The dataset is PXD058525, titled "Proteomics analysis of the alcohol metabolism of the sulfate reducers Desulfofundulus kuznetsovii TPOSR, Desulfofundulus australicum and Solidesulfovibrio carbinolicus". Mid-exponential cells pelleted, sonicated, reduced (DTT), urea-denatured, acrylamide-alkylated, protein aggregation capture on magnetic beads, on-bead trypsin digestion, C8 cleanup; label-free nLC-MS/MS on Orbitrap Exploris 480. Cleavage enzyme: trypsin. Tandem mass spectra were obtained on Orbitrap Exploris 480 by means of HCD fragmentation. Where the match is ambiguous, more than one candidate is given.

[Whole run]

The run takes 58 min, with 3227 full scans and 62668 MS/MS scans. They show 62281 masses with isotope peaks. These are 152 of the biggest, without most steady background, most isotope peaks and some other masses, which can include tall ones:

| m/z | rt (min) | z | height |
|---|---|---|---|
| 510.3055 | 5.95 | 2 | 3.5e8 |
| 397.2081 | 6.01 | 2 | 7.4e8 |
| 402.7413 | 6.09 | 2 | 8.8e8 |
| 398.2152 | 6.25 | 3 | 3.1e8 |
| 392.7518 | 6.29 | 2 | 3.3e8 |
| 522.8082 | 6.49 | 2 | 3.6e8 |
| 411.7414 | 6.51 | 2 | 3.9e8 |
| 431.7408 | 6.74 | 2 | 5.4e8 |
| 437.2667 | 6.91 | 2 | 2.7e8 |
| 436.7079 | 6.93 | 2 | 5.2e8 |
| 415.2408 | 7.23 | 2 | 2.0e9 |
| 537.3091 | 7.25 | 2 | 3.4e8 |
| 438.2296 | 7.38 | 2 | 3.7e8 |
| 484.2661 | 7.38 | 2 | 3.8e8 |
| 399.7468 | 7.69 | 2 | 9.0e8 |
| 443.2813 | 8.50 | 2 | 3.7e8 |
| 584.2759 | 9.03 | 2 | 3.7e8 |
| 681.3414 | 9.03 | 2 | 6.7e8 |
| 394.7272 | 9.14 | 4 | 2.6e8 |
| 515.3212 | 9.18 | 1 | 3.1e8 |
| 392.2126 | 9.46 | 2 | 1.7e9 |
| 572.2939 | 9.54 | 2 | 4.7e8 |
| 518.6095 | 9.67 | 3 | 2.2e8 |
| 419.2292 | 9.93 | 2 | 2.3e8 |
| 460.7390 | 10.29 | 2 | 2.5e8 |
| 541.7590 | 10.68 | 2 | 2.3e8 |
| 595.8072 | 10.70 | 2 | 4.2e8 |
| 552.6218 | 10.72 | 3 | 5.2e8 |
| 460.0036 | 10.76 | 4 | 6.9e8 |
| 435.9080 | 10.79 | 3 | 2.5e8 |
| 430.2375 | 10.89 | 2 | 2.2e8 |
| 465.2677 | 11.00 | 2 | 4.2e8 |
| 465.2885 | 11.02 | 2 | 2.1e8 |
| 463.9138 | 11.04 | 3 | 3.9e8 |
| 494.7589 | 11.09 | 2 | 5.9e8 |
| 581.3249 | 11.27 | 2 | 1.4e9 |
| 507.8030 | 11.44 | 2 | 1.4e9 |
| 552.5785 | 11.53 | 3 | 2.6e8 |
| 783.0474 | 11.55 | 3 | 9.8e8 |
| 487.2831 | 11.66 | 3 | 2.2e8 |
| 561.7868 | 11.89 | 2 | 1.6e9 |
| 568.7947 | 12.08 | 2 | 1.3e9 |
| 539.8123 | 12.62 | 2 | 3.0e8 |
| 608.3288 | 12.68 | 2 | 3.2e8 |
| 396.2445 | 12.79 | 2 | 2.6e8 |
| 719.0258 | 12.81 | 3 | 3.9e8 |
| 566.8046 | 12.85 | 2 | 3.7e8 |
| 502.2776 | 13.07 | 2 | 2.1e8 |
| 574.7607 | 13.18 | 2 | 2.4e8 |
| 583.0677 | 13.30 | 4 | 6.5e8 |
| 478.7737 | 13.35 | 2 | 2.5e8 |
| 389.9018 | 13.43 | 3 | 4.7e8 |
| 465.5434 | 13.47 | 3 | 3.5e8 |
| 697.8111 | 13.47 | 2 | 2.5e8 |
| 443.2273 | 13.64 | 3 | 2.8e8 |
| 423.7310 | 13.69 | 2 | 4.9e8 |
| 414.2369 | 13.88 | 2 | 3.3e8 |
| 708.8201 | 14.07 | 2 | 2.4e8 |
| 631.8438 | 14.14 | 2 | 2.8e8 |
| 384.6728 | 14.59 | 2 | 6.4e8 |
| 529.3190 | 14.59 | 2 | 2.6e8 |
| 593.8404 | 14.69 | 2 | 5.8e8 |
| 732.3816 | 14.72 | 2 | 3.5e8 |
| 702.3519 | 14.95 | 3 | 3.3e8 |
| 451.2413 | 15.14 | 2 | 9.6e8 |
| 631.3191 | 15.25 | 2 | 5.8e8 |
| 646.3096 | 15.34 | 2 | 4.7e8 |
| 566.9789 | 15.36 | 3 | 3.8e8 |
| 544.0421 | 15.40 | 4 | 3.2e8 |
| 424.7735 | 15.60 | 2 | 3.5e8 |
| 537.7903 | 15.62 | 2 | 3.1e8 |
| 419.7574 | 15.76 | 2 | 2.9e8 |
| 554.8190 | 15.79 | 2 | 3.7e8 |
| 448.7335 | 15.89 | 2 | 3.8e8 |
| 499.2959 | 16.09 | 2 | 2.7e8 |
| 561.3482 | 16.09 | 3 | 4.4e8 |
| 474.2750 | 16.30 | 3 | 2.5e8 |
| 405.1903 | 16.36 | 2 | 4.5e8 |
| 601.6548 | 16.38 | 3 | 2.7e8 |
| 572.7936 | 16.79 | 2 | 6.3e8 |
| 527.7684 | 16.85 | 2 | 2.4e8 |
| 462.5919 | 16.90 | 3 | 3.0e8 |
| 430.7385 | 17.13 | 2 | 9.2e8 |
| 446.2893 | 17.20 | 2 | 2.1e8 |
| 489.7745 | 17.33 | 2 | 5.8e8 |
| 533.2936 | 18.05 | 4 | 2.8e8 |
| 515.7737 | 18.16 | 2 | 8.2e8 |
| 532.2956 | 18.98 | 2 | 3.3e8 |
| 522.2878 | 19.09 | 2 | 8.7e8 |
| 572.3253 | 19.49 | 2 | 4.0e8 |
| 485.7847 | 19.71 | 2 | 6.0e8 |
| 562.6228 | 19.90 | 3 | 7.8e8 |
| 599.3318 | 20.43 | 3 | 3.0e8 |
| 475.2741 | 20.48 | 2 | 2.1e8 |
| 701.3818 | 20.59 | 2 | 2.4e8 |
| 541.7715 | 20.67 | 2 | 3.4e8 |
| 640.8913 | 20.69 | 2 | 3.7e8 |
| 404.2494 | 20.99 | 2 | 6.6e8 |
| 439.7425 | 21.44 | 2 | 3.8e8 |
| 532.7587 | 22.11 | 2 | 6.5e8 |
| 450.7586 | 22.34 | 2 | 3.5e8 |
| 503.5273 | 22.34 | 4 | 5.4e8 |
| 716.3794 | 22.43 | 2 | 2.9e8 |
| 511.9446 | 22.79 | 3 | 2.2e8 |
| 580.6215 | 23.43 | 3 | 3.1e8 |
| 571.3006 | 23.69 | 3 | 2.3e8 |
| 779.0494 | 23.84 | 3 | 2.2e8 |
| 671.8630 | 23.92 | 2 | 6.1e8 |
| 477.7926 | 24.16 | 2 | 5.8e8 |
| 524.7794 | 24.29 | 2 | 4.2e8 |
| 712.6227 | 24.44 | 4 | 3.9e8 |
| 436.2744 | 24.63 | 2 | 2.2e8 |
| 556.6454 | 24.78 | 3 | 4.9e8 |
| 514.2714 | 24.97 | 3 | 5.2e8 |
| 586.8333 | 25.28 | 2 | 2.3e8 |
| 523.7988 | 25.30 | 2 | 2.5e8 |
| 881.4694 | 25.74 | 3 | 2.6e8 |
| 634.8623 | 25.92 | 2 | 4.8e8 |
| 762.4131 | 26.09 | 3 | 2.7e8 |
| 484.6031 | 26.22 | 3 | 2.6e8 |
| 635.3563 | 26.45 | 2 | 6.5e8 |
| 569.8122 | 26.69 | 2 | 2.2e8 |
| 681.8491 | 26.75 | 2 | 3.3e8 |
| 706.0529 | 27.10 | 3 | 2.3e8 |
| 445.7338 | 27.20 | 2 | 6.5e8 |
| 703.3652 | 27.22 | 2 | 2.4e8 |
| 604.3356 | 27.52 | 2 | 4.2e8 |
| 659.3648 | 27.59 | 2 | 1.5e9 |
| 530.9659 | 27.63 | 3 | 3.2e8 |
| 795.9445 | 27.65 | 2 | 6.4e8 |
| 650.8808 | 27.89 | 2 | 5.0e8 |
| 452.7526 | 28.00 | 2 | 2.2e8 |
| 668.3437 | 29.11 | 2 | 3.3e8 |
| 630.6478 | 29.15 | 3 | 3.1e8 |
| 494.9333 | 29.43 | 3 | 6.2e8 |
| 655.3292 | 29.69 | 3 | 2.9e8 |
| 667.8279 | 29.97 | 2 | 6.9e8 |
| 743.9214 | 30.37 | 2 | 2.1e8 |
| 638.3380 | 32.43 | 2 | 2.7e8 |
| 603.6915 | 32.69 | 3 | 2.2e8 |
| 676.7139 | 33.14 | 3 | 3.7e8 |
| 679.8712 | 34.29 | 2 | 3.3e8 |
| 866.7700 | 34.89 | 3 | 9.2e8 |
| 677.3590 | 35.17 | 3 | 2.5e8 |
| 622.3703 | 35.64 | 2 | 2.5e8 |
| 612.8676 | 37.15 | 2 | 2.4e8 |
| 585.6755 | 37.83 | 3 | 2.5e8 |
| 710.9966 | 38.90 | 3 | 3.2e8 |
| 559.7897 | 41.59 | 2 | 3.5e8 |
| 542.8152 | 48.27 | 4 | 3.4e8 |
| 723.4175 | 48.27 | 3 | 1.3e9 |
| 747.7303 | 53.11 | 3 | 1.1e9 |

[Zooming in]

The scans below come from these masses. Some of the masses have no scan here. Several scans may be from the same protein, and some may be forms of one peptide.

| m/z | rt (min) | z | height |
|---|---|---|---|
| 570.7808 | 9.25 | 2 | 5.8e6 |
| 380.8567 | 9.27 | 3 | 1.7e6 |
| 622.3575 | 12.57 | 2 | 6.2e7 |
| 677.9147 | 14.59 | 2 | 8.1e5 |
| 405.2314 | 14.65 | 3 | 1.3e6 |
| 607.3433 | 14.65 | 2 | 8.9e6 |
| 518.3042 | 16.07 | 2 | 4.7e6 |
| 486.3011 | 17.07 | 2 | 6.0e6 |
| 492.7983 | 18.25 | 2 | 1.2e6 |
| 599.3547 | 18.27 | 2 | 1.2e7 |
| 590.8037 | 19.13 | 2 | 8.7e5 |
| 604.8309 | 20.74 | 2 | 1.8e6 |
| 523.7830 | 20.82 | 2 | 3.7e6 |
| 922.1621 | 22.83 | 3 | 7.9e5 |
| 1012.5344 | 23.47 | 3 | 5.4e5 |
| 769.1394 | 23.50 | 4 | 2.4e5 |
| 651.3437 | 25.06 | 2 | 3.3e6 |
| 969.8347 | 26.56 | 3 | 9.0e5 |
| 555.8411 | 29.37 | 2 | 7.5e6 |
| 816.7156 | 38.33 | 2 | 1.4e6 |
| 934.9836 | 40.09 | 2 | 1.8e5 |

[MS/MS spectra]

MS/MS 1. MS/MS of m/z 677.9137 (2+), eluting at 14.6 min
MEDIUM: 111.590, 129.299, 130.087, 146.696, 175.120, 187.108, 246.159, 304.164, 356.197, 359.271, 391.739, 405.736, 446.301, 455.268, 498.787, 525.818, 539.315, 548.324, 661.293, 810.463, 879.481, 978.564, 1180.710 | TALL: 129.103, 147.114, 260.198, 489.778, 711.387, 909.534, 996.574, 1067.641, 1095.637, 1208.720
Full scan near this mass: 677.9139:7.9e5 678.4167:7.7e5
ID: LRAQGGQVVSVIK
Conf.: 0.99
From: Alanine racemase (alr, A0A4P6HMI6, Solidesulfovibrio carbinolicus)
Labelled peaks:
* 147.114 = y1
* 260.198 = y2
* 359.271 = y3
* 446.301 = y4
* 711.387 = b7
* 356.197 = b7^2+
* 810.463 = b8
* 405.736 = b8^2+
* 909.534 = b9
* 455.268 = b9^2+
* 996.574 = b10
* 498.787 = b10^2+
* 1095.637 = b11
* 548.324 = b11^2+
* 1208.720 = b12
* 129.103 = y1-H2O
* 130.087 = y1-NH3
* 1067.641 = y11-H2O
* 978.564 = b10-H2O
* 489.778 = b10-H2O^2+
* 539.315 = b11-H2O^2+
* 187.108 = int VS

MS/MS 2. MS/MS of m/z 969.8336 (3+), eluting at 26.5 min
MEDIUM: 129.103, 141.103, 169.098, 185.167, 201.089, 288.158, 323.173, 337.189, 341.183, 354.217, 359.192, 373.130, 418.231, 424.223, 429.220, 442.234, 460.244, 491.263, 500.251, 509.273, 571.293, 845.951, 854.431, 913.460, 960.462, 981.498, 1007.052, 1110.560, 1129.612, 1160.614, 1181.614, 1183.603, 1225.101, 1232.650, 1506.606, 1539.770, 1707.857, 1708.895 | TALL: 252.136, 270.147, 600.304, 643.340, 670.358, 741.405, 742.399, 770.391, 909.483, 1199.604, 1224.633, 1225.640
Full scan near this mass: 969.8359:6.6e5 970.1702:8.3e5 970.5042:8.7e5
ID: STVATPPSFAAVAPAPATAPAATSEPQKAEA
Conf.: 0.90
From: DUF1049 domain-containing protein (C3Y92_10210, A0A4P6I1C9, Solidesulfovibrio carbinolicus)
Labelled peaks:
* 418.231 = y4
* 643.340 = y6
* 960.462 = y9
* 1199.604 = y12
* 600.304 = y12^2+
* 1539.770 = y16
* 770.391 = y16^2+
* 1707.857 = y18
* 854.431 = y18^2+
* 1224.633 = y26^2+
* 288.158 = b3
* 359.192 = b4
* 460.244 = b5
* 1708.895 = b19
* 201.089 = y2-H2O
* 270.147 = b3-H2O
* 341.183 = b4-H2O
* 442.234 = b5-H2O
* 141.103 = int AP-CO
* 169.098 = int AP
* 337.189 = int APAP
* 354.217 = int PQK
* 500.251 = int PPSFA
* 509.273 = int PAPATA
* 571.293 = int PPSFAA

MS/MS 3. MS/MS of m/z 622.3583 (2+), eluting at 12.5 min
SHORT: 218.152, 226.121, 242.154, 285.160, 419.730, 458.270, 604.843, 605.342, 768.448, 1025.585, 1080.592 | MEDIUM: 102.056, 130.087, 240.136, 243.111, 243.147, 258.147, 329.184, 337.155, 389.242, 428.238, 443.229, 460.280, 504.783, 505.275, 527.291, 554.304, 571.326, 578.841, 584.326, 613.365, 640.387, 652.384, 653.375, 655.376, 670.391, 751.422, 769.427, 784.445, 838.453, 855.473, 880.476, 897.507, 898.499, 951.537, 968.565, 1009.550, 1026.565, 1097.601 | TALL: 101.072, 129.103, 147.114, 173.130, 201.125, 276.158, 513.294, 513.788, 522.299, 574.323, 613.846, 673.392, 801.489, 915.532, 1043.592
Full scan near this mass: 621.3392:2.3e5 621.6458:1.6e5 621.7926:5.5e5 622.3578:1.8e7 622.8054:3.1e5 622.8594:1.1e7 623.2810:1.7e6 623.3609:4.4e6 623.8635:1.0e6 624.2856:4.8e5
ID: SLQNKVNALEK
Conf.: 0.99
From: DUF1049 domain-containing protein (C3Y92_10210, A0A4P6I1C9, Solidesulfovibrio carbinolicus)
Labelled peaks:
* 147.114 = y1
* 276.158 = y2
* 389.242 = y3
* 460.280 = y4
* 574.323 = y5
* 673.392 = y6
* 801.489 = y7
* 915.532 = y8
* 458.270 = y8^2+
* 1043.592 = y9
* 522.299 = y9^2+
* 578.841 = y10^2+
* 201.125 = b2
* 329.184 = b3
* 443.229 = b4
* 571.326 = b5
* 670.391 = b6
* 855.473 = b8
* 428.238 = b8^2+
* 968.565 = b9
* 1097.601 = b10
* 129.103 = y1-H2O
* 130.087 = y1-NH3
* 258.147 = y2-H2O
* 655.376 = y6-H2O
* 898.499 = y8-NH3
* 1025.585 = y9-H2O
* 1026.565 = y9-NH3
* 513.294 = y9-H2O^2+
* 513.788 = y9-NH3^2+
* 652.384 = b6-H2O
* 838.453 = b8-NH3
* 419.730 = b8-NH3^2+
* 951.537 = b9-NH3
* 173.130 = a2
* 613.846 = p-NH3^2+
* 243.111 = int QN
* 243.147 = int NK
* 285.160 = int VNA
* 101.072 = immonium Q
* 102.056 = immonium E

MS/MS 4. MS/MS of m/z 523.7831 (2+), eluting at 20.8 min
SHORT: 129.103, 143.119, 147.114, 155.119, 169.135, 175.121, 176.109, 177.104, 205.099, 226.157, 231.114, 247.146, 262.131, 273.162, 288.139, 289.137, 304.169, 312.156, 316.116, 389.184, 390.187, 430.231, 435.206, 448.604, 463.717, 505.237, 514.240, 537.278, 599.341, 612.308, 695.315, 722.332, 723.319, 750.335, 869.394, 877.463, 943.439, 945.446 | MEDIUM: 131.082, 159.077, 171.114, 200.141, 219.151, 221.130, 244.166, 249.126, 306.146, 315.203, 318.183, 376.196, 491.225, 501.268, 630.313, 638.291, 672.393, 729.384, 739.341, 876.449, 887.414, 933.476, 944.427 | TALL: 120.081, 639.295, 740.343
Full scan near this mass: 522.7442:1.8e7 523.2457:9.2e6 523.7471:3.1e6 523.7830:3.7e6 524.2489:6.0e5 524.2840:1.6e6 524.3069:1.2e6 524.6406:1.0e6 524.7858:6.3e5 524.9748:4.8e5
ID: LGFVEADAPK
Conf.: 0.99
From: Alanine racemase (alr, A0A4P6HMI6, Solidesulfovibrio carbinolicus)
Labelled peaks:
* 147.114 = y1
* 244.166 = y2
* 315.203 = y3
* 430.231 = y4
* 501.268 = y5
* 630.313 = y6
* 729.384 = y7
* 876.449 = y8
* 933.476 = y9
* 171.114 = b2
* 318.183 = b3
* 129.103 = y1-H2O
* 226.157 = y2-H2O
* 143.119 = a2
* 177.104 = int GF-CO
* 205.099 = int GF
* 219.151 = int FV-CO
* 247.146 = int FV
* 304.169 = int GFV
* 316.116 = int EAD
* 120.081 = immonium F
Looks chimeric with: TGFTFDSNR/2 at m/z 522.75, with b2 159.077, y1 175.121, b3 306.146, y3 376.196, y4 491.225, y5 638.291, y6 739.341

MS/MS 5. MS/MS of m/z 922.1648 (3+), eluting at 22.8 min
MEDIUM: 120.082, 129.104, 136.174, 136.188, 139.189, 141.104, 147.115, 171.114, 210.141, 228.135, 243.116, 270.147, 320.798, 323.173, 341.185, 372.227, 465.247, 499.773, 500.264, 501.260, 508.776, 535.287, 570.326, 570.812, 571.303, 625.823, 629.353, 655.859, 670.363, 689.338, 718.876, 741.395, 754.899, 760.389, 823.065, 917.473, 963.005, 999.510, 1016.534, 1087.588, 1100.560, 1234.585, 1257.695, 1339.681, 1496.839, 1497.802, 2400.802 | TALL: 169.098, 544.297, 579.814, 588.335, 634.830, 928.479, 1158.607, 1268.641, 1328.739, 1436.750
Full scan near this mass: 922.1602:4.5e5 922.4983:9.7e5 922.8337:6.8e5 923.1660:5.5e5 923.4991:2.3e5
ID: KSTVATPPSFAAVAPAPATAPAATSEPQK
Conf.: 0.99
From: DUF1049 domain-containing protein (C3Y92_10210, A0A4P6I1C9, Solidesulfovibrio carbinolicus)
Labelled peaks:
* 147.115 = y1
* 372.227 = y3
* 501.260 = y4
* 689.338 = y6
* 760.389 = y7
* 928.479 = y9
* 999.510 = y10
* 500.264 = y10^2+
* 1100.560 = y11
* 1268.641 = y13
* 634.830 = y13^2+
* 1339.681 = y14
* 1436.750 = y15
* 718.876 = y15^2+
* 588.335 = b6
* 1016.534 = b10
* 508.776 = b10^2+
* 1087.588 = b11
* 544.297 = b11^2+
* 1158.607 = b12
* 579.814 = b12^2+
* 1257.695 = b13
* 629.353 = b13^2+
* 1328.739 = b14
* 1496.839 = b16
* 129.104 = y1-H2O
* 625.823 = y13-H2O^2+
* 570.326 = b6-H2O
* 571.303 = b6-NH3
* 499.773 = b10-H2O^2+
* 535.287 = b11-H2O^2+
* 570.812 = b12-H2O^2+
* 655.859 = b14-H2O^2+
* 141.104 = int AP-CO
* 169.098 = int AP
* 171.114 = int VA
* 270.147 = int ATP
* 341.185 = int APAT
* 120.082 = immonium F

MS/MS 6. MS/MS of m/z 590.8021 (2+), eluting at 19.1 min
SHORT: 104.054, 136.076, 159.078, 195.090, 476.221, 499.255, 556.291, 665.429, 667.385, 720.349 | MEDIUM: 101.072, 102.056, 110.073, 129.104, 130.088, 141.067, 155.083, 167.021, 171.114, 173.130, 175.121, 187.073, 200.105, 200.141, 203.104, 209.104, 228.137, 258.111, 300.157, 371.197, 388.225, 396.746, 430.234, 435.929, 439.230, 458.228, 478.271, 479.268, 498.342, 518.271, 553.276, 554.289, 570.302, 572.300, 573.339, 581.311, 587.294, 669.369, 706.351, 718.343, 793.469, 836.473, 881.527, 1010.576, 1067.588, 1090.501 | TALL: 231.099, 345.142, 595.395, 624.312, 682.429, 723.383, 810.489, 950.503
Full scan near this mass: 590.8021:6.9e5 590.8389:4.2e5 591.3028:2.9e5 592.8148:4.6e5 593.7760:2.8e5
ID: TENIVANYTR
Conf.: 0.90
From: Alanine racemase (alr, A0A4P6HMI6, Solidesulfovibrio carbinolicus)
Labelled peaks:
* 175.121 = y1
* 439.230 = y3
* 553.276 = y4
* 624.312 = y5
* 723.383 = y6
* 836.473 = y7
* 950.503 = y8
* 231.099 = b2
* 345.142 = b3
* 458.228 = b4
* 706.351 = y6-NH3
* 203.104 = a2
* 430.234 = a4
* 200.141 = int NI-CO
* 228.137 = int NI
* 102.056 = immonium E
* 136.076 = immonium Y
Looks chimeric with: IGEAQSPPLIR/2 at m/z 590.84, with b2 171.114, b3 300.157, b4 371.197, y4 498.342, b5 499.255, y5 595.395, y6 682.429, y7 810.489, y8 881.527, y9 1010.576, y10 1067.588

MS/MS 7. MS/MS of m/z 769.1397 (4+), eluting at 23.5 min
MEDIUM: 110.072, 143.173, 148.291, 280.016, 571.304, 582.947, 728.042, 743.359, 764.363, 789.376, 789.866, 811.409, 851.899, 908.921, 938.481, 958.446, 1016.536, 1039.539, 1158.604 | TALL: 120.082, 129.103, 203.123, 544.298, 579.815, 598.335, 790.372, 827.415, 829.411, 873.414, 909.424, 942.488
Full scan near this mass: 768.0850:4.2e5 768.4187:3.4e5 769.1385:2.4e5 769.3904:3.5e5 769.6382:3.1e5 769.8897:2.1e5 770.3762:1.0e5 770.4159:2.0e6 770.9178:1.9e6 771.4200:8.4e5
ID: KSTVATPPSFAAVAPAPATAPAATSEPQKAEA with a calcium ion in place of two protons (+37.947 Da); the site is not settled
Conf.: 0.40
From: DUF1049 domain-containing protein (C3Y92_10210, A0A4P6I1C9, Solidesulfovibrio carbinolicus), if the peptide is right
Labelled peaks:
* 873.414 = y18^2+
* 908.921 = y19^2+
* 958.446 = y20^2+
* 1016.536 = b10
* 544.298 = b11^2+
* 1158.604 = b12
* 579.815 = b12^2+
* 571.304 = b6-NH3
* 120.082 = immonium F
* 909.424 = y19^2+ 13C

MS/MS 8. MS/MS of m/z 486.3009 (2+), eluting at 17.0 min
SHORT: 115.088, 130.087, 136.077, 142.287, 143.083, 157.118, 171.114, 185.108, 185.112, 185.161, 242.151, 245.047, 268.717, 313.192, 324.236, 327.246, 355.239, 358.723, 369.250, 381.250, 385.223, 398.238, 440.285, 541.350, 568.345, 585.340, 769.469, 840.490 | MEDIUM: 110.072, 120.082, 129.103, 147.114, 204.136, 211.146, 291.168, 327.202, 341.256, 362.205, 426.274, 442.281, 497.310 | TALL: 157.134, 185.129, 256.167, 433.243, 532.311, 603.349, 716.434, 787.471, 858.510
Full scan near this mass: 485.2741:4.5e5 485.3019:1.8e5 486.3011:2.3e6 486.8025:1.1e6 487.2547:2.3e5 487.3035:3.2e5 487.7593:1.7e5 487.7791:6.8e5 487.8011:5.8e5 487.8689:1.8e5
ID: IAALAVAASGK
Conf.: 0.99
From: 4Fe-4S ferredoxin (C3Y92_15350, A0A4P6HQR9, Solidesulfovibrio carbinolicus)
Labelled peaks:
* 147.114 = y1
* 204.136 = y2
* 291.168 = y3
* 362.205 = y4
* 433.243 = y5
* 532.311 = y6
* 603.349 = y7
* 716.434 = y8
* 358.723 = y8^2+
* 787.471 = y9
* 858.510 = y10
* 185.129 = b2
* 256.167 = b3
* 369.250 = b4
* 440.285 = b5
* 129.103 = y1-H2O
* 130.087 = y1-NH3
* 585.340 = y7-H2O
* 769.469 = y9-H2O
* 157.134 = a2
* 341.256 = a4
* 115.088 = int AA-CO
* 143.083 = int AA
* 171.114 = int AV
* 242.151 = int AVA
* 327.202 = int AALA

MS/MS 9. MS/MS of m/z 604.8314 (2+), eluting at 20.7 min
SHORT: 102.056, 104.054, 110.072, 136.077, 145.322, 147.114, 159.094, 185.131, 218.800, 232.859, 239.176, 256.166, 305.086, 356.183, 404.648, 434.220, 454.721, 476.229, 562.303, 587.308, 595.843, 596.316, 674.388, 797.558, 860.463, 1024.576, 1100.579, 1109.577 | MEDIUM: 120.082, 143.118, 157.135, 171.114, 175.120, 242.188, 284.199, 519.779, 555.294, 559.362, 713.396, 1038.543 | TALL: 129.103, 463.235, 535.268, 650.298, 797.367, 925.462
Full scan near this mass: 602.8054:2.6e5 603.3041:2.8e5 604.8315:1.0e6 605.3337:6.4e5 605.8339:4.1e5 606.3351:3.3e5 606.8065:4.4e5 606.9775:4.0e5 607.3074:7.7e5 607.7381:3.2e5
ID: VALKFDTGMAR
Conf.: 0.99
From: Alanine racemase (alr, A0A4P6HMI6, Solidesulfovibrio carbinolicus)
Labelled peaks:
* 175.120 = y1
* 434.220 = y4
* 535.268 = y5
* 650.298 = y6
* 797.367 = y7
* 925.462 = y8
* 463.235 = y8^2+
* 1038.543 = y9
* 519.779 = y9^2+
* 1109.577 = y10
* 555.294 = y10^2+
* 171.114 = b2
* 284.199 = b3
* 559.362 = b5
* 674.388 = b6
* 454.721 = y8-NH3^2+
* 143.118 = a2
* 596.316 = p-NH3^2+
* 157.135 = int AL-CO
* 185.131 = int AL
* 242.188 = int LK
* 104.054 = immonium M
* 120.082 = immonium F

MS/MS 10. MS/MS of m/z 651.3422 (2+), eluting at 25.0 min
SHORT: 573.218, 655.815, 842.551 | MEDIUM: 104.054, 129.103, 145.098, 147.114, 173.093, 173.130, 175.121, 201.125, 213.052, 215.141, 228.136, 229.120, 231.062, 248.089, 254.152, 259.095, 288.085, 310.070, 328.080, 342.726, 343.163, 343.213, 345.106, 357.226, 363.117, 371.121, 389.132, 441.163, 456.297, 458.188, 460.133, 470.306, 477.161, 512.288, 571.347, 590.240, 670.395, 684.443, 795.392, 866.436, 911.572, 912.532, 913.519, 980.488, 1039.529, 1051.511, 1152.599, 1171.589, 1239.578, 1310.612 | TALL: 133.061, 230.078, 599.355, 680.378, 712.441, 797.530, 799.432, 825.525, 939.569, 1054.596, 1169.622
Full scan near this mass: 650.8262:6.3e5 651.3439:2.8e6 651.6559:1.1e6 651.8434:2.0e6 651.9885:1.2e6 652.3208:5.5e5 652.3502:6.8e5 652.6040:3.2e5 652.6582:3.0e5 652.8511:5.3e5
ID: LSRLEILNDDN
Conf.: 0.99
From: CcmD family protein (C3Y92_10810, A0A4P6HL37, Solidesulfovibrio carbinolicus)
Labelled peaks:
* 133.061 = y1
* 248.089 = y2
* 363.117 = y3
* 477.161 = y4
* 590.240 = y5
* 201.125 = b2
* 357.226 = b3
* 470.306 = b4
* 599.355 = b5
* 712.441 = b6
* 825.525 = b7
* 939.569 = b8
* 1054.596 = b9
* 1169.622 = b10
* 230.078 = y2-H2O
* 231.062 = y2-NH3
* 345.106 = y3-H2O
* 460.133 = y4-NH3
* 573.218 = y5-NH3
* 1152.599 = b10-NH3
* 173.130 = a2
* 684.443 = a6
* 797.530 = a7
* 911.572 = a8
* 228.136 = int LN
* 343.163 = int LND
* 458.188 = int LNDD
Looks chimeric with: DGDTIEVDIPAR/2 at m/z 650.83, with y1 175.121, b3 288.085, y3 343.213, b4 389.132, y4 456.297, y6 670.395, y7 799.432

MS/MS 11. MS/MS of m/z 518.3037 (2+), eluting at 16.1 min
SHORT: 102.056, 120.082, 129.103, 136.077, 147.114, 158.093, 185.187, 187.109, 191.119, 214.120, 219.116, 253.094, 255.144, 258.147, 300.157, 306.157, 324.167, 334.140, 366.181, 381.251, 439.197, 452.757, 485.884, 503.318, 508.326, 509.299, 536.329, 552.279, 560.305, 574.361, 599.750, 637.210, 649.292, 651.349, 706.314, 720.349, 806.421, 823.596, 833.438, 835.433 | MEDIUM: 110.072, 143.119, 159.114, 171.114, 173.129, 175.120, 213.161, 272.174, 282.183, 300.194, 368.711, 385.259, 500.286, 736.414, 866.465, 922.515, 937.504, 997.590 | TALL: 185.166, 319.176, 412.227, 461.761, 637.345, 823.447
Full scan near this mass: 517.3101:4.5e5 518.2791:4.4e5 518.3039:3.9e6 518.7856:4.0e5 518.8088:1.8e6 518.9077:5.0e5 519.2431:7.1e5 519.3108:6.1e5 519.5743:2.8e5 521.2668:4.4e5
ID: IVSVHDLPR
Conf.: 0.99
From: Alanine racemase (alr, A0A4P6HMI6, Solidesulfovibrio carbinolicus)
Labelled peaks:
* 175.120 = y1
* 272.174 = y2
* 385.259 = y3
* 500.286 = y4
* 637.345 = y5
* 319.176 = y5^2+
* 736.414 = y6
* 368.711 = y6^2+
* 823.447 = y7
* 412.227 = y7^2+
* 922.515 = y8
* 461.761 = y8^2+
* 213.161 = b2
* 300.194 = b3
* 651.349 = b6
* 158.093 = y1-NH3
* 255.144 = y2-NH3
* 806.421 = y7-NH3
* 452.757 = y8-H2O^2+
* 282.183 = b3-H2O
* 381.251 = b4-H2O
* 185.166 = a2
* 509.299 = p-H2O^2+
* 159.114 = int VS-CO
* 187.109 = int VS
* 253.094 = int HD
* 306.157 = int SVH-H2O
* 324.167 = int SVH
* 366.181 = int HDL
* 439.197 = int SVHD
* 110.072 = immonium H
Looks chimeric with: VAEYAATLAK/2 at m/z 518.79, with y1 147.114, b2 171.114, b3 300.157, y6 574.361, y8 866.465, y9 937.504

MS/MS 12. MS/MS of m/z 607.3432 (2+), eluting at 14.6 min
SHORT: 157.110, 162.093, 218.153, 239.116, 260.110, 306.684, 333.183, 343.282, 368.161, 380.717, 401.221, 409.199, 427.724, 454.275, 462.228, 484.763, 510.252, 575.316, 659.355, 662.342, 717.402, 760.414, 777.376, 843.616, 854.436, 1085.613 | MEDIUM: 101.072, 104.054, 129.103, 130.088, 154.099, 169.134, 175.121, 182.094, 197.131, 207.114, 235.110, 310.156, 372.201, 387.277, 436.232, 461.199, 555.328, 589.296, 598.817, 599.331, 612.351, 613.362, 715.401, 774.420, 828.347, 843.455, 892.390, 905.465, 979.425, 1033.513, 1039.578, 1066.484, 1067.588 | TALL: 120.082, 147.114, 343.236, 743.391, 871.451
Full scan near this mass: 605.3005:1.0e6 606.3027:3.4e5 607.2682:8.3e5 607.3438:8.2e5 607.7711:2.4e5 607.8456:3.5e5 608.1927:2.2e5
ID: RGEVLGMQPVK
Conf.: 0.99
From: 4Fe-4S ferredoxin (C3Y92_15350, A0A4P6HQR9, Solidesulfovibrio carbinolicus)
Labelled peaks:
* 147.114 = y1
* 343.236 = y3
* 659.355 = y6
* 555.328 = b5
* 612.351 = b6
* 743.391 = b7
* 372.201 = b7^2+
* 871.451 = b8
* 436.232 = b8^2+
* 129.103 = y1-H2O
* 130.088 = y1-NH3
* 715.401 = a7
* 843.455 = a8
* 169.134 = int PV-CO
* 197.131 = int PV
* 260.110 = int MQ
* 401.221 = int VLGM
* 101.072 = immonium Q
* 104.054 = immonium M

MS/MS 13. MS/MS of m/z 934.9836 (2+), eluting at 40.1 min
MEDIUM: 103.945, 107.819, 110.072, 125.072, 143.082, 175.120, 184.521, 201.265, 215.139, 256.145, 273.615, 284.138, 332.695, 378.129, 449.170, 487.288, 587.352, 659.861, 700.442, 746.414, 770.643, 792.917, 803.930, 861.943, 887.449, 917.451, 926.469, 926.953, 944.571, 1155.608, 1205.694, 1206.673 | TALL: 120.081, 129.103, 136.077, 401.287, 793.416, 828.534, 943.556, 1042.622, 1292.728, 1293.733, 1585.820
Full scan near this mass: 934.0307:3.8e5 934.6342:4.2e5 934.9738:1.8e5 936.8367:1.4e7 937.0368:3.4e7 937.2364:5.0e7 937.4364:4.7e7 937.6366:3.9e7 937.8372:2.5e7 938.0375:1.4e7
ID: FDDAQSYVDKLADIIR
Conf.: 0.99
From: 4Fe-4S ferredoxin (C3Y92_15350, A0A4P6HQR9, Solidesulfovibrio carbinolicus)
Labelled peaks:
* 175.120 = y1
* 401.287 = y3
* 587.352 = y5
* 700.442 = y6
* 828.534 = y7
* 943.556 = y8
* 1042.622 = y9
* 1205.694 = y10
* 1292.728 = y11
* 746.414 = y13^2+
* 803.930 = y14^2+
* 378.129 = b3
* 449.170 = b4
* 926.469 = p-NH3^2+
* 120.081 = immonium F
* 136.077 = immonium Y
* 1293.733 = y11 13C

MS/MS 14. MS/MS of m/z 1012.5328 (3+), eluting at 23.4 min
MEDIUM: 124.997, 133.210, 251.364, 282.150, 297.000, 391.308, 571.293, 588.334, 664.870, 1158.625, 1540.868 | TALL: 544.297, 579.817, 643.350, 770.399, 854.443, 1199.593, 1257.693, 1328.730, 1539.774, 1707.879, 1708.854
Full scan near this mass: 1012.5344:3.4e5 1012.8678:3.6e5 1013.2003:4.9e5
Compared with scan 2, the neutral mass is about 128.10 Da heavier. Shared peaks include scan 2's y6, y12, y16, y16^2+, y18 and y18^2+. Moved by the same mass: scan 2's b5 to 588.334 (b6 here).
ID: KSTVATPPSFAAVAPAPATAPAATSEPQKAEA
Conf.: 0.90
From: DUF1049 domain-containing protein (C3Y92_10210, A0A4P6I1C9, Solidesulfovibrio carbinolicus)
Labelled peaks:
* 643.350 = y6
* 1199.593 = y12
* 1539.774 = y16
* 770.399 = y16^2+
* 1707.879 = y18
* 854.443 = y18^2+
* 588.334 = b6
* 544.297 = b11^2+
* 1158.625 = b12
* 579.817 = b12^2+
* 1257.693 = b13
* 1328.730 = b14
* 664.870 = b14^2+
* 571.293 = b12-NH3^2+

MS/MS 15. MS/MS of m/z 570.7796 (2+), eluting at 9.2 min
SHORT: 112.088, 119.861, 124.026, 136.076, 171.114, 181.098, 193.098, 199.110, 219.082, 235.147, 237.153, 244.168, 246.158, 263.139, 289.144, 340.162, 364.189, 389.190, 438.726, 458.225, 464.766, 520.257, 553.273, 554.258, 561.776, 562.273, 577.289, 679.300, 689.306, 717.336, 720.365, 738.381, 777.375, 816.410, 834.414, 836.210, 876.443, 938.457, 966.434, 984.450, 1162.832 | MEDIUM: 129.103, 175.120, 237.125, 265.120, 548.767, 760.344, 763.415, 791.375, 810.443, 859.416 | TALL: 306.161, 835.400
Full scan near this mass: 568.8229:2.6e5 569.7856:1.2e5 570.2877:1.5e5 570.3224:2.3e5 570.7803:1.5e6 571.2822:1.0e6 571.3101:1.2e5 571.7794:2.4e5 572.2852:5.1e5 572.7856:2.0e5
ID: TYVAERDMR
Conf.: 0.99
From: Alanine racemase (alr, A0A4P6HMI6, Solidesulfovibrio carbinolicus)
Labelled peaks:
* 175.120 = y1
* 306.161 = y2
* 577.289 = y4
* 777.375 = y6
* 389.190 = y6^2+
* 876.443 = y7
* 438.726 = y7^2+
* 520.257 = y8^2+
* 265.120 = b2
* 364.189 = b3
* 720.365 = b6
* 835.400 = b7
* 966.434 = b8
* 689.306 = y5-NH3
* 760.344 = y6-NH3
* 859.416 = y7-NH3
* 237.125 = a2
* 561.776 = p-H2O^2+
* 562.273 = p-NH3^2+
* 171.114 = int VA
* 235.147 = int YV-CO
* 263.139 = int YV
* 112.088 = immonium R-NH3
* 136.076 = immonium Y

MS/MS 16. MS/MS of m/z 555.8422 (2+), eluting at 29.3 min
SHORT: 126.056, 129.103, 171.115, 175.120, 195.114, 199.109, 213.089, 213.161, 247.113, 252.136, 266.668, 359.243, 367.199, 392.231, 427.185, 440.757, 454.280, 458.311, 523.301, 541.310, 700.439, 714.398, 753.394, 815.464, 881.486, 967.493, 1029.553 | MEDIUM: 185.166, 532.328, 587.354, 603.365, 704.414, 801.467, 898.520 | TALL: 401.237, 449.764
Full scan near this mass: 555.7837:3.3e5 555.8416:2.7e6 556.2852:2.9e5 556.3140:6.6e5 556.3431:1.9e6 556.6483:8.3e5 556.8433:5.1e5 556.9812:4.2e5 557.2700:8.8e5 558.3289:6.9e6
ID: LVPPTAPFLR
Conf.: 0.99
From: 4Fe-4S ferredoxin (C3Y92_15350, A0A4P6HQR9, Solidesulfovibrio carbinolicus)
Labelled peaks:
* 175.120 = y1
* 532.328 = y4
* 603.365 = y5
* 704.414 = y6
* 801.467 = y7
* 401.237 = y7^2+
* 898.520 = y8
* 449.764 = y8^2+
* 213.161 = b2
* 392.231 = y7-H2O^2+
* 881.486 = y8-NH3
* 440.757 = y8-H2O^2+
* 185.166 = a2
* 171.115 = int PT-CO
* 195.114 = int PP
* 199.109 = int PT
* 367.199 = int PPTA
Looks chimeric with: RSPLSPDVDLEVLAR/3 at m/z 556.31, with y3 359.243, b4 454.280, y4 458.311, b5 541.310, y5 587.354, y6 700.439, b7 753.394, y7 815.464, b9 967.493

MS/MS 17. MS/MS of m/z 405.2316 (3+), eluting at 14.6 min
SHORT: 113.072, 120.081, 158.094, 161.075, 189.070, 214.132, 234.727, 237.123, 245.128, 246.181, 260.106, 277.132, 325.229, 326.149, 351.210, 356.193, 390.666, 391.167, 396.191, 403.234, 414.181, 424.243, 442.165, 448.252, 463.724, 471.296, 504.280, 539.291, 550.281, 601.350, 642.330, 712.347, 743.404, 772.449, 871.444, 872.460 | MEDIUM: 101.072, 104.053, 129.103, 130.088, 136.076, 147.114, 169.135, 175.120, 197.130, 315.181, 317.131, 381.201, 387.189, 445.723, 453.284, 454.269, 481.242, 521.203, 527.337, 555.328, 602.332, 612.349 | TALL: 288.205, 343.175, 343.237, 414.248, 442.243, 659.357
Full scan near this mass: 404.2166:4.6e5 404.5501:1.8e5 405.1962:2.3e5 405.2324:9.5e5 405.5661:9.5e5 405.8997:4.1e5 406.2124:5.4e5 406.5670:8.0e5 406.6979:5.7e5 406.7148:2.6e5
The same neutral mass as scan 12, in a different charge state and at about the same time. Shared peaks include that scan's b5, b6, b8, y1, y3 and y6.
ID: RGEVLGMQPVK
Conf.: 0.99
From: 4Fe-4S ferredoxin (C3Y92_15350, A0A4P6HQR9, Solidesulfovibrio carbinolicus)
Labelled peaks:
* 147.114 = y1
* 246.181 = y2
* 343.237 = y3
* 471.296 = y4
* 602.332 = y5
* 659.357 = y6
* 772.449 = y7
* 214.132 = b2
* 343.175 = b3
* 442.243 = b4
* 555.328 = b5
* 612.349 = b6
* 871.444 = b8
* 129.103 = y1-H2O
* 130.088 = y1-NH3
* 453.284 = y4-H2O
* 454.269 = y4-NH3
* 642.330 = y6-NH3
* 326.149 = b3-NH3
* 315.181 = a3
* 414.248 = a4
* 527.337 = a5
* 161.075 = int GM-CO
* 169.135 = int PV-CO
* 189.070 = int GM
* 197.130 = int PV
* 260.106 = int MQ
* 317.131 = int GMQ
* 414.181 = int GMQP
* 101.072 = immonium Q
* 104.053 = immonium M

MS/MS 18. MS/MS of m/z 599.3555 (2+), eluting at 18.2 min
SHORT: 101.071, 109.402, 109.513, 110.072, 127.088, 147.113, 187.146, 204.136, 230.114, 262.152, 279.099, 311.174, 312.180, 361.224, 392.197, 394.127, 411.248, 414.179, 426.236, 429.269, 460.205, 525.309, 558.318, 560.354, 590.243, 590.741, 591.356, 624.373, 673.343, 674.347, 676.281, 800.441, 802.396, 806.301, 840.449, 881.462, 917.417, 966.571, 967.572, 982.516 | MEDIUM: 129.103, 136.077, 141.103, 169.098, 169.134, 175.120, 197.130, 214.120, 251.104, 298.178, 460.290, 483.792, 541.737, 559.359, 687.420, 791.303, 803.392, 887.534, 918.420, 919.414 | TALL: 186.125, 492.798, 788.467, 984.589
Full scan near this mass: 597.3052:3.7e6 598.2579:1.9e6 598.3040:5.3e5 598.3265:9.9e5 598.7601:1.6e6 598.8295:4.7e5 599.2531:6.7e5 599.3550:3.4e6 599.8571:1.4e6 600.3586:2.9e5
ID: NVPVTQVVVSR
Conf.: 0.99
From: 4Fe-4S ferredoxin (C3Y92_15350, A0A4P6HQR9, Solidesulfovibrio carbinolicus)
Labelled peaks:
* 175.120 = y1
* 262.152 = y2
* 361.224 = y3
* 460.290 = y4
* 559.359 = y5
* 687.420 = y6
* 788.467 = y7
* 887.534 = y8
* 984.589 = y9
* 492.798 = y9^2+
* 214.120 = b2
* 311.174 = b3
* 966.571 = y9-H2O
* 967.572 = y9-NH3
* 483.792 = y9-H2O^2+
* 186.125 = a2
* 169.134 = int VP-CO
* 197.130 = int VP
* 230.114 = int TQ
* 298.178 = int PVT
* 426.236 = int PVTQ
* 525.309 = int PVTQV
* 624.373 = int PVTQVV
* 101.071 = immonium Q
Looks chimeric with: DYDEDFVHR/2 at m/z 598.26, with b2 279.099, y2 312.180, b3 394.127, y3 411.248, y4 558.318, y5 673.343, y7 917.417

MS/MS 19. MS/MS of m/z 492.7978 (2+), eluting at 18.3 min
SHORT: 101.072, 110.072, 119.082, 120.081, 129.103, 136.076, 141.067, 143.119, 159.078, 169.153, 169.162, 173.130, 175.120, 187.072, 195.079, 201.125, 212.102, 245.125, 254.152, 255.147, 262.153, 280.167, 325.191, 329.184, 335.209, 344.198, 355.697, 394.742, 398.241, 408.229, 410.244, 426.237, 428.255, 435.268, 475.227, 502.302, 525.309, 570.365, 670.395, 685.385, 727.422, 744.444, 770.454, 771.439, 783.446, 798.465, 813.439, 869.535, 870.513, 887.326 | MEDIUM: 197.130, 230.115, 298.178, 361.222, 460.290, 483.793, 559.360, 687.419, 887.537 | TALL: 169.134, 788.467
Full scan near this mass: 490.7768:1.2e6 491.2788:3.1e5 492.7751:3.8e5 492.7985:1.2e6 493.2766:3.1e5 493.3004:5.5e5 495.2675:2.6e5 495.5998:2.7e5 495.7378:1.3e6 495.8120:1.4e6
Against scan 18, this peptide measures about 213.12 Da lighter. The two peak together, so the shorter may have broken off the longer in the ion source. The peaks in common include that scan's y1, y2, y3, y4, y5, y6, y7 and y8.
ID: PVTQVVVSR
Conf.: 0.99
From: 4Fe-4S ferredoxin (C3Y92_15350, A0A4P6HQR9, Solidesulfovibrio carbinolicus)
Labelled peaks:
* 175.120 = y1
* 262.153 = y2
* 361.222 = y3
* 460.290 = y4
* 559.360 = y5
* 687.419 = y6
* 788.467 = y7
* 394.742 = y7^2+
* 887.537 = y8
* 197.130 = b2
* 298.178 = b3
* 426.237 = b4
* 525.309 = b5
* 245.125 = y2-NH3
* 344.198 = y3-NH3
* 670.395 = y6-NH3
* 335.209 = y6-H2O^2+
* 770.454 = y7-H2O
* 771.439 = y7-NH3
* 870.513 = y8-NH3
* 435.268 = y8-H2O^2+
* 280.167 = b3-H2O
* 408.229 = b4-H2O
* 169.134 = a2
* 398.241 = a4
* 483.793 = p-H2O^2+
* 173.130 = int VT-CO
* 201.125 = int VT
* 230.115 = int TQ
* 329.184 = int VTQ
* 428.255 = int VTQV
* 101.072 = immonium Q

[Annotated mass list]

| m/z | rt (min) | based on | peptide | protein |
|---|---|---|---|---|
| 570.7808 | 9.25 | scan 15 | TYVAERDMR | alr |
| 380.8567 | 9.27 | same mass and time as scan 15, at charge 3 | TYVAERDMR | alr |
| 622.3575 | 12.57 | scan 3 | SLQNKVNALEK | DUF1049 domain-containing protein (A0A4P6I1C9) |
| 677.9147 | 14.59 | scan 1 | LRAQGGQVVSVIK | alr |
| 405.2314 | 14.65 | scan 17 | RGEVLGMQPVK | 4Fe-4S ferredoxin (A0A4P6HQR9) |
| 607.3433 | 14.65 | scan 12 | RGEVLGMQPVK | 4Fe-4S ferredoxin (A0A4P6HQR9) |
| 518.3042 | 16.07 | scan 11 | IVSVHDLPR | alr |
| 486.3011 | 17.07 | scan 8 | IAALAVAASGK | 4Fe-4S ferredoxin (A0A4P6HQR9) |
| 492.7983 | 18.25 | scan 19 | PVTQVVVSR | 4Fe-4S ferredoxin (A0A4P6HQR9) |
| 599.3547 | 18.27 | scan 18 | NVPVTQVVVSR | 4Fe-4S ferredoxin (A0A4P6HQR9) |
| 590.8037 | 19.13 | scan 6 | TENIVANYTR | alr |
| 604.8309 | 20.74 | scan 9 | VALKFDTGMAR | alr |
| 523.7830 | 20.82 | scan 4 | LGFVEADAPK | alr |
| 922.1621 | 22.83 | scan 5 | KSTVATPPSFAAVAPAPATAPAATSEPQK | DUF1049 domain-containing protein (A0A4P6I1C9) |
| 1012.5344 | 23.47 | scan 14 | KSTVATPPSFAAVAPAPATAPAATSEPQKAEA | DUF1049 domain-containing protein (A0A4P6I1C9) |
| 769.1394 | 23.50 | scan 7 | KSTVATPPSFAAVAPAPATAPAATSEPQKAEA + a calcium ion in place of two protons (+37.947 Da) (site open) (only a guess) | DUF1049 domain-containing protein (A0A4P6I1C9), if the peptide is right |
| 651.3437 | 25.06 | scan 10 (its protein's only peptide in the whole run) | LSRLEILNDDN | CcmD family protein (A0A4P6HL37) (rests on one peptide) |
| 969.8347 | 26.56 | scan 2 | STVATPPSFAAVAPAPATAPAATSEPQKAEA | DUF1049 domain-containing protein (A0A4P6I1C9) |
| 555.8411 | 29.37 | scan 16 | LVPPTAPFLR | 4Fe-4S ferredoxin (A0A4P6HQR9) |
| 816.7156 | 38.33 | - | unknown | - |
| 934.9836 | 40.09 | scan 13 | FDDAQSYVDKLADIIR | 4Fe-4S ferredoxin (A0A4P6HQR9) |

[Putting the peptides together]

- Scans 1, 4, 6, 9, 11 and 15: 6 peptides of Alanine racemase (alr, A0A4P6HMI6, Solidesulfovibrio carbinolicus). These scans cover residues 14-36, 125-145, 254-262 and 271-279 of its 375 residues.
- Scans 2, 3, 5 and 14: 4 peptides of DUF1049 domain-containing protein (C3Y92_10210, A0A4P6I1C9, Solidesulfovibrio carbinolicus). These scans cover residues 81-91 and 98-129 of its 129 residues. Scan 7 may belong here too.
- Scans 8, 12, 13, 16, 17, 18 and 19: 6 peptides of 4Fe-4S ferredoxin (C3Y92_15350, A0A4P6HQR9, Solidesulfovibrio carbinolicus). These scans cover residues 126-135, 170-185 and 208-240 of its 248 residues.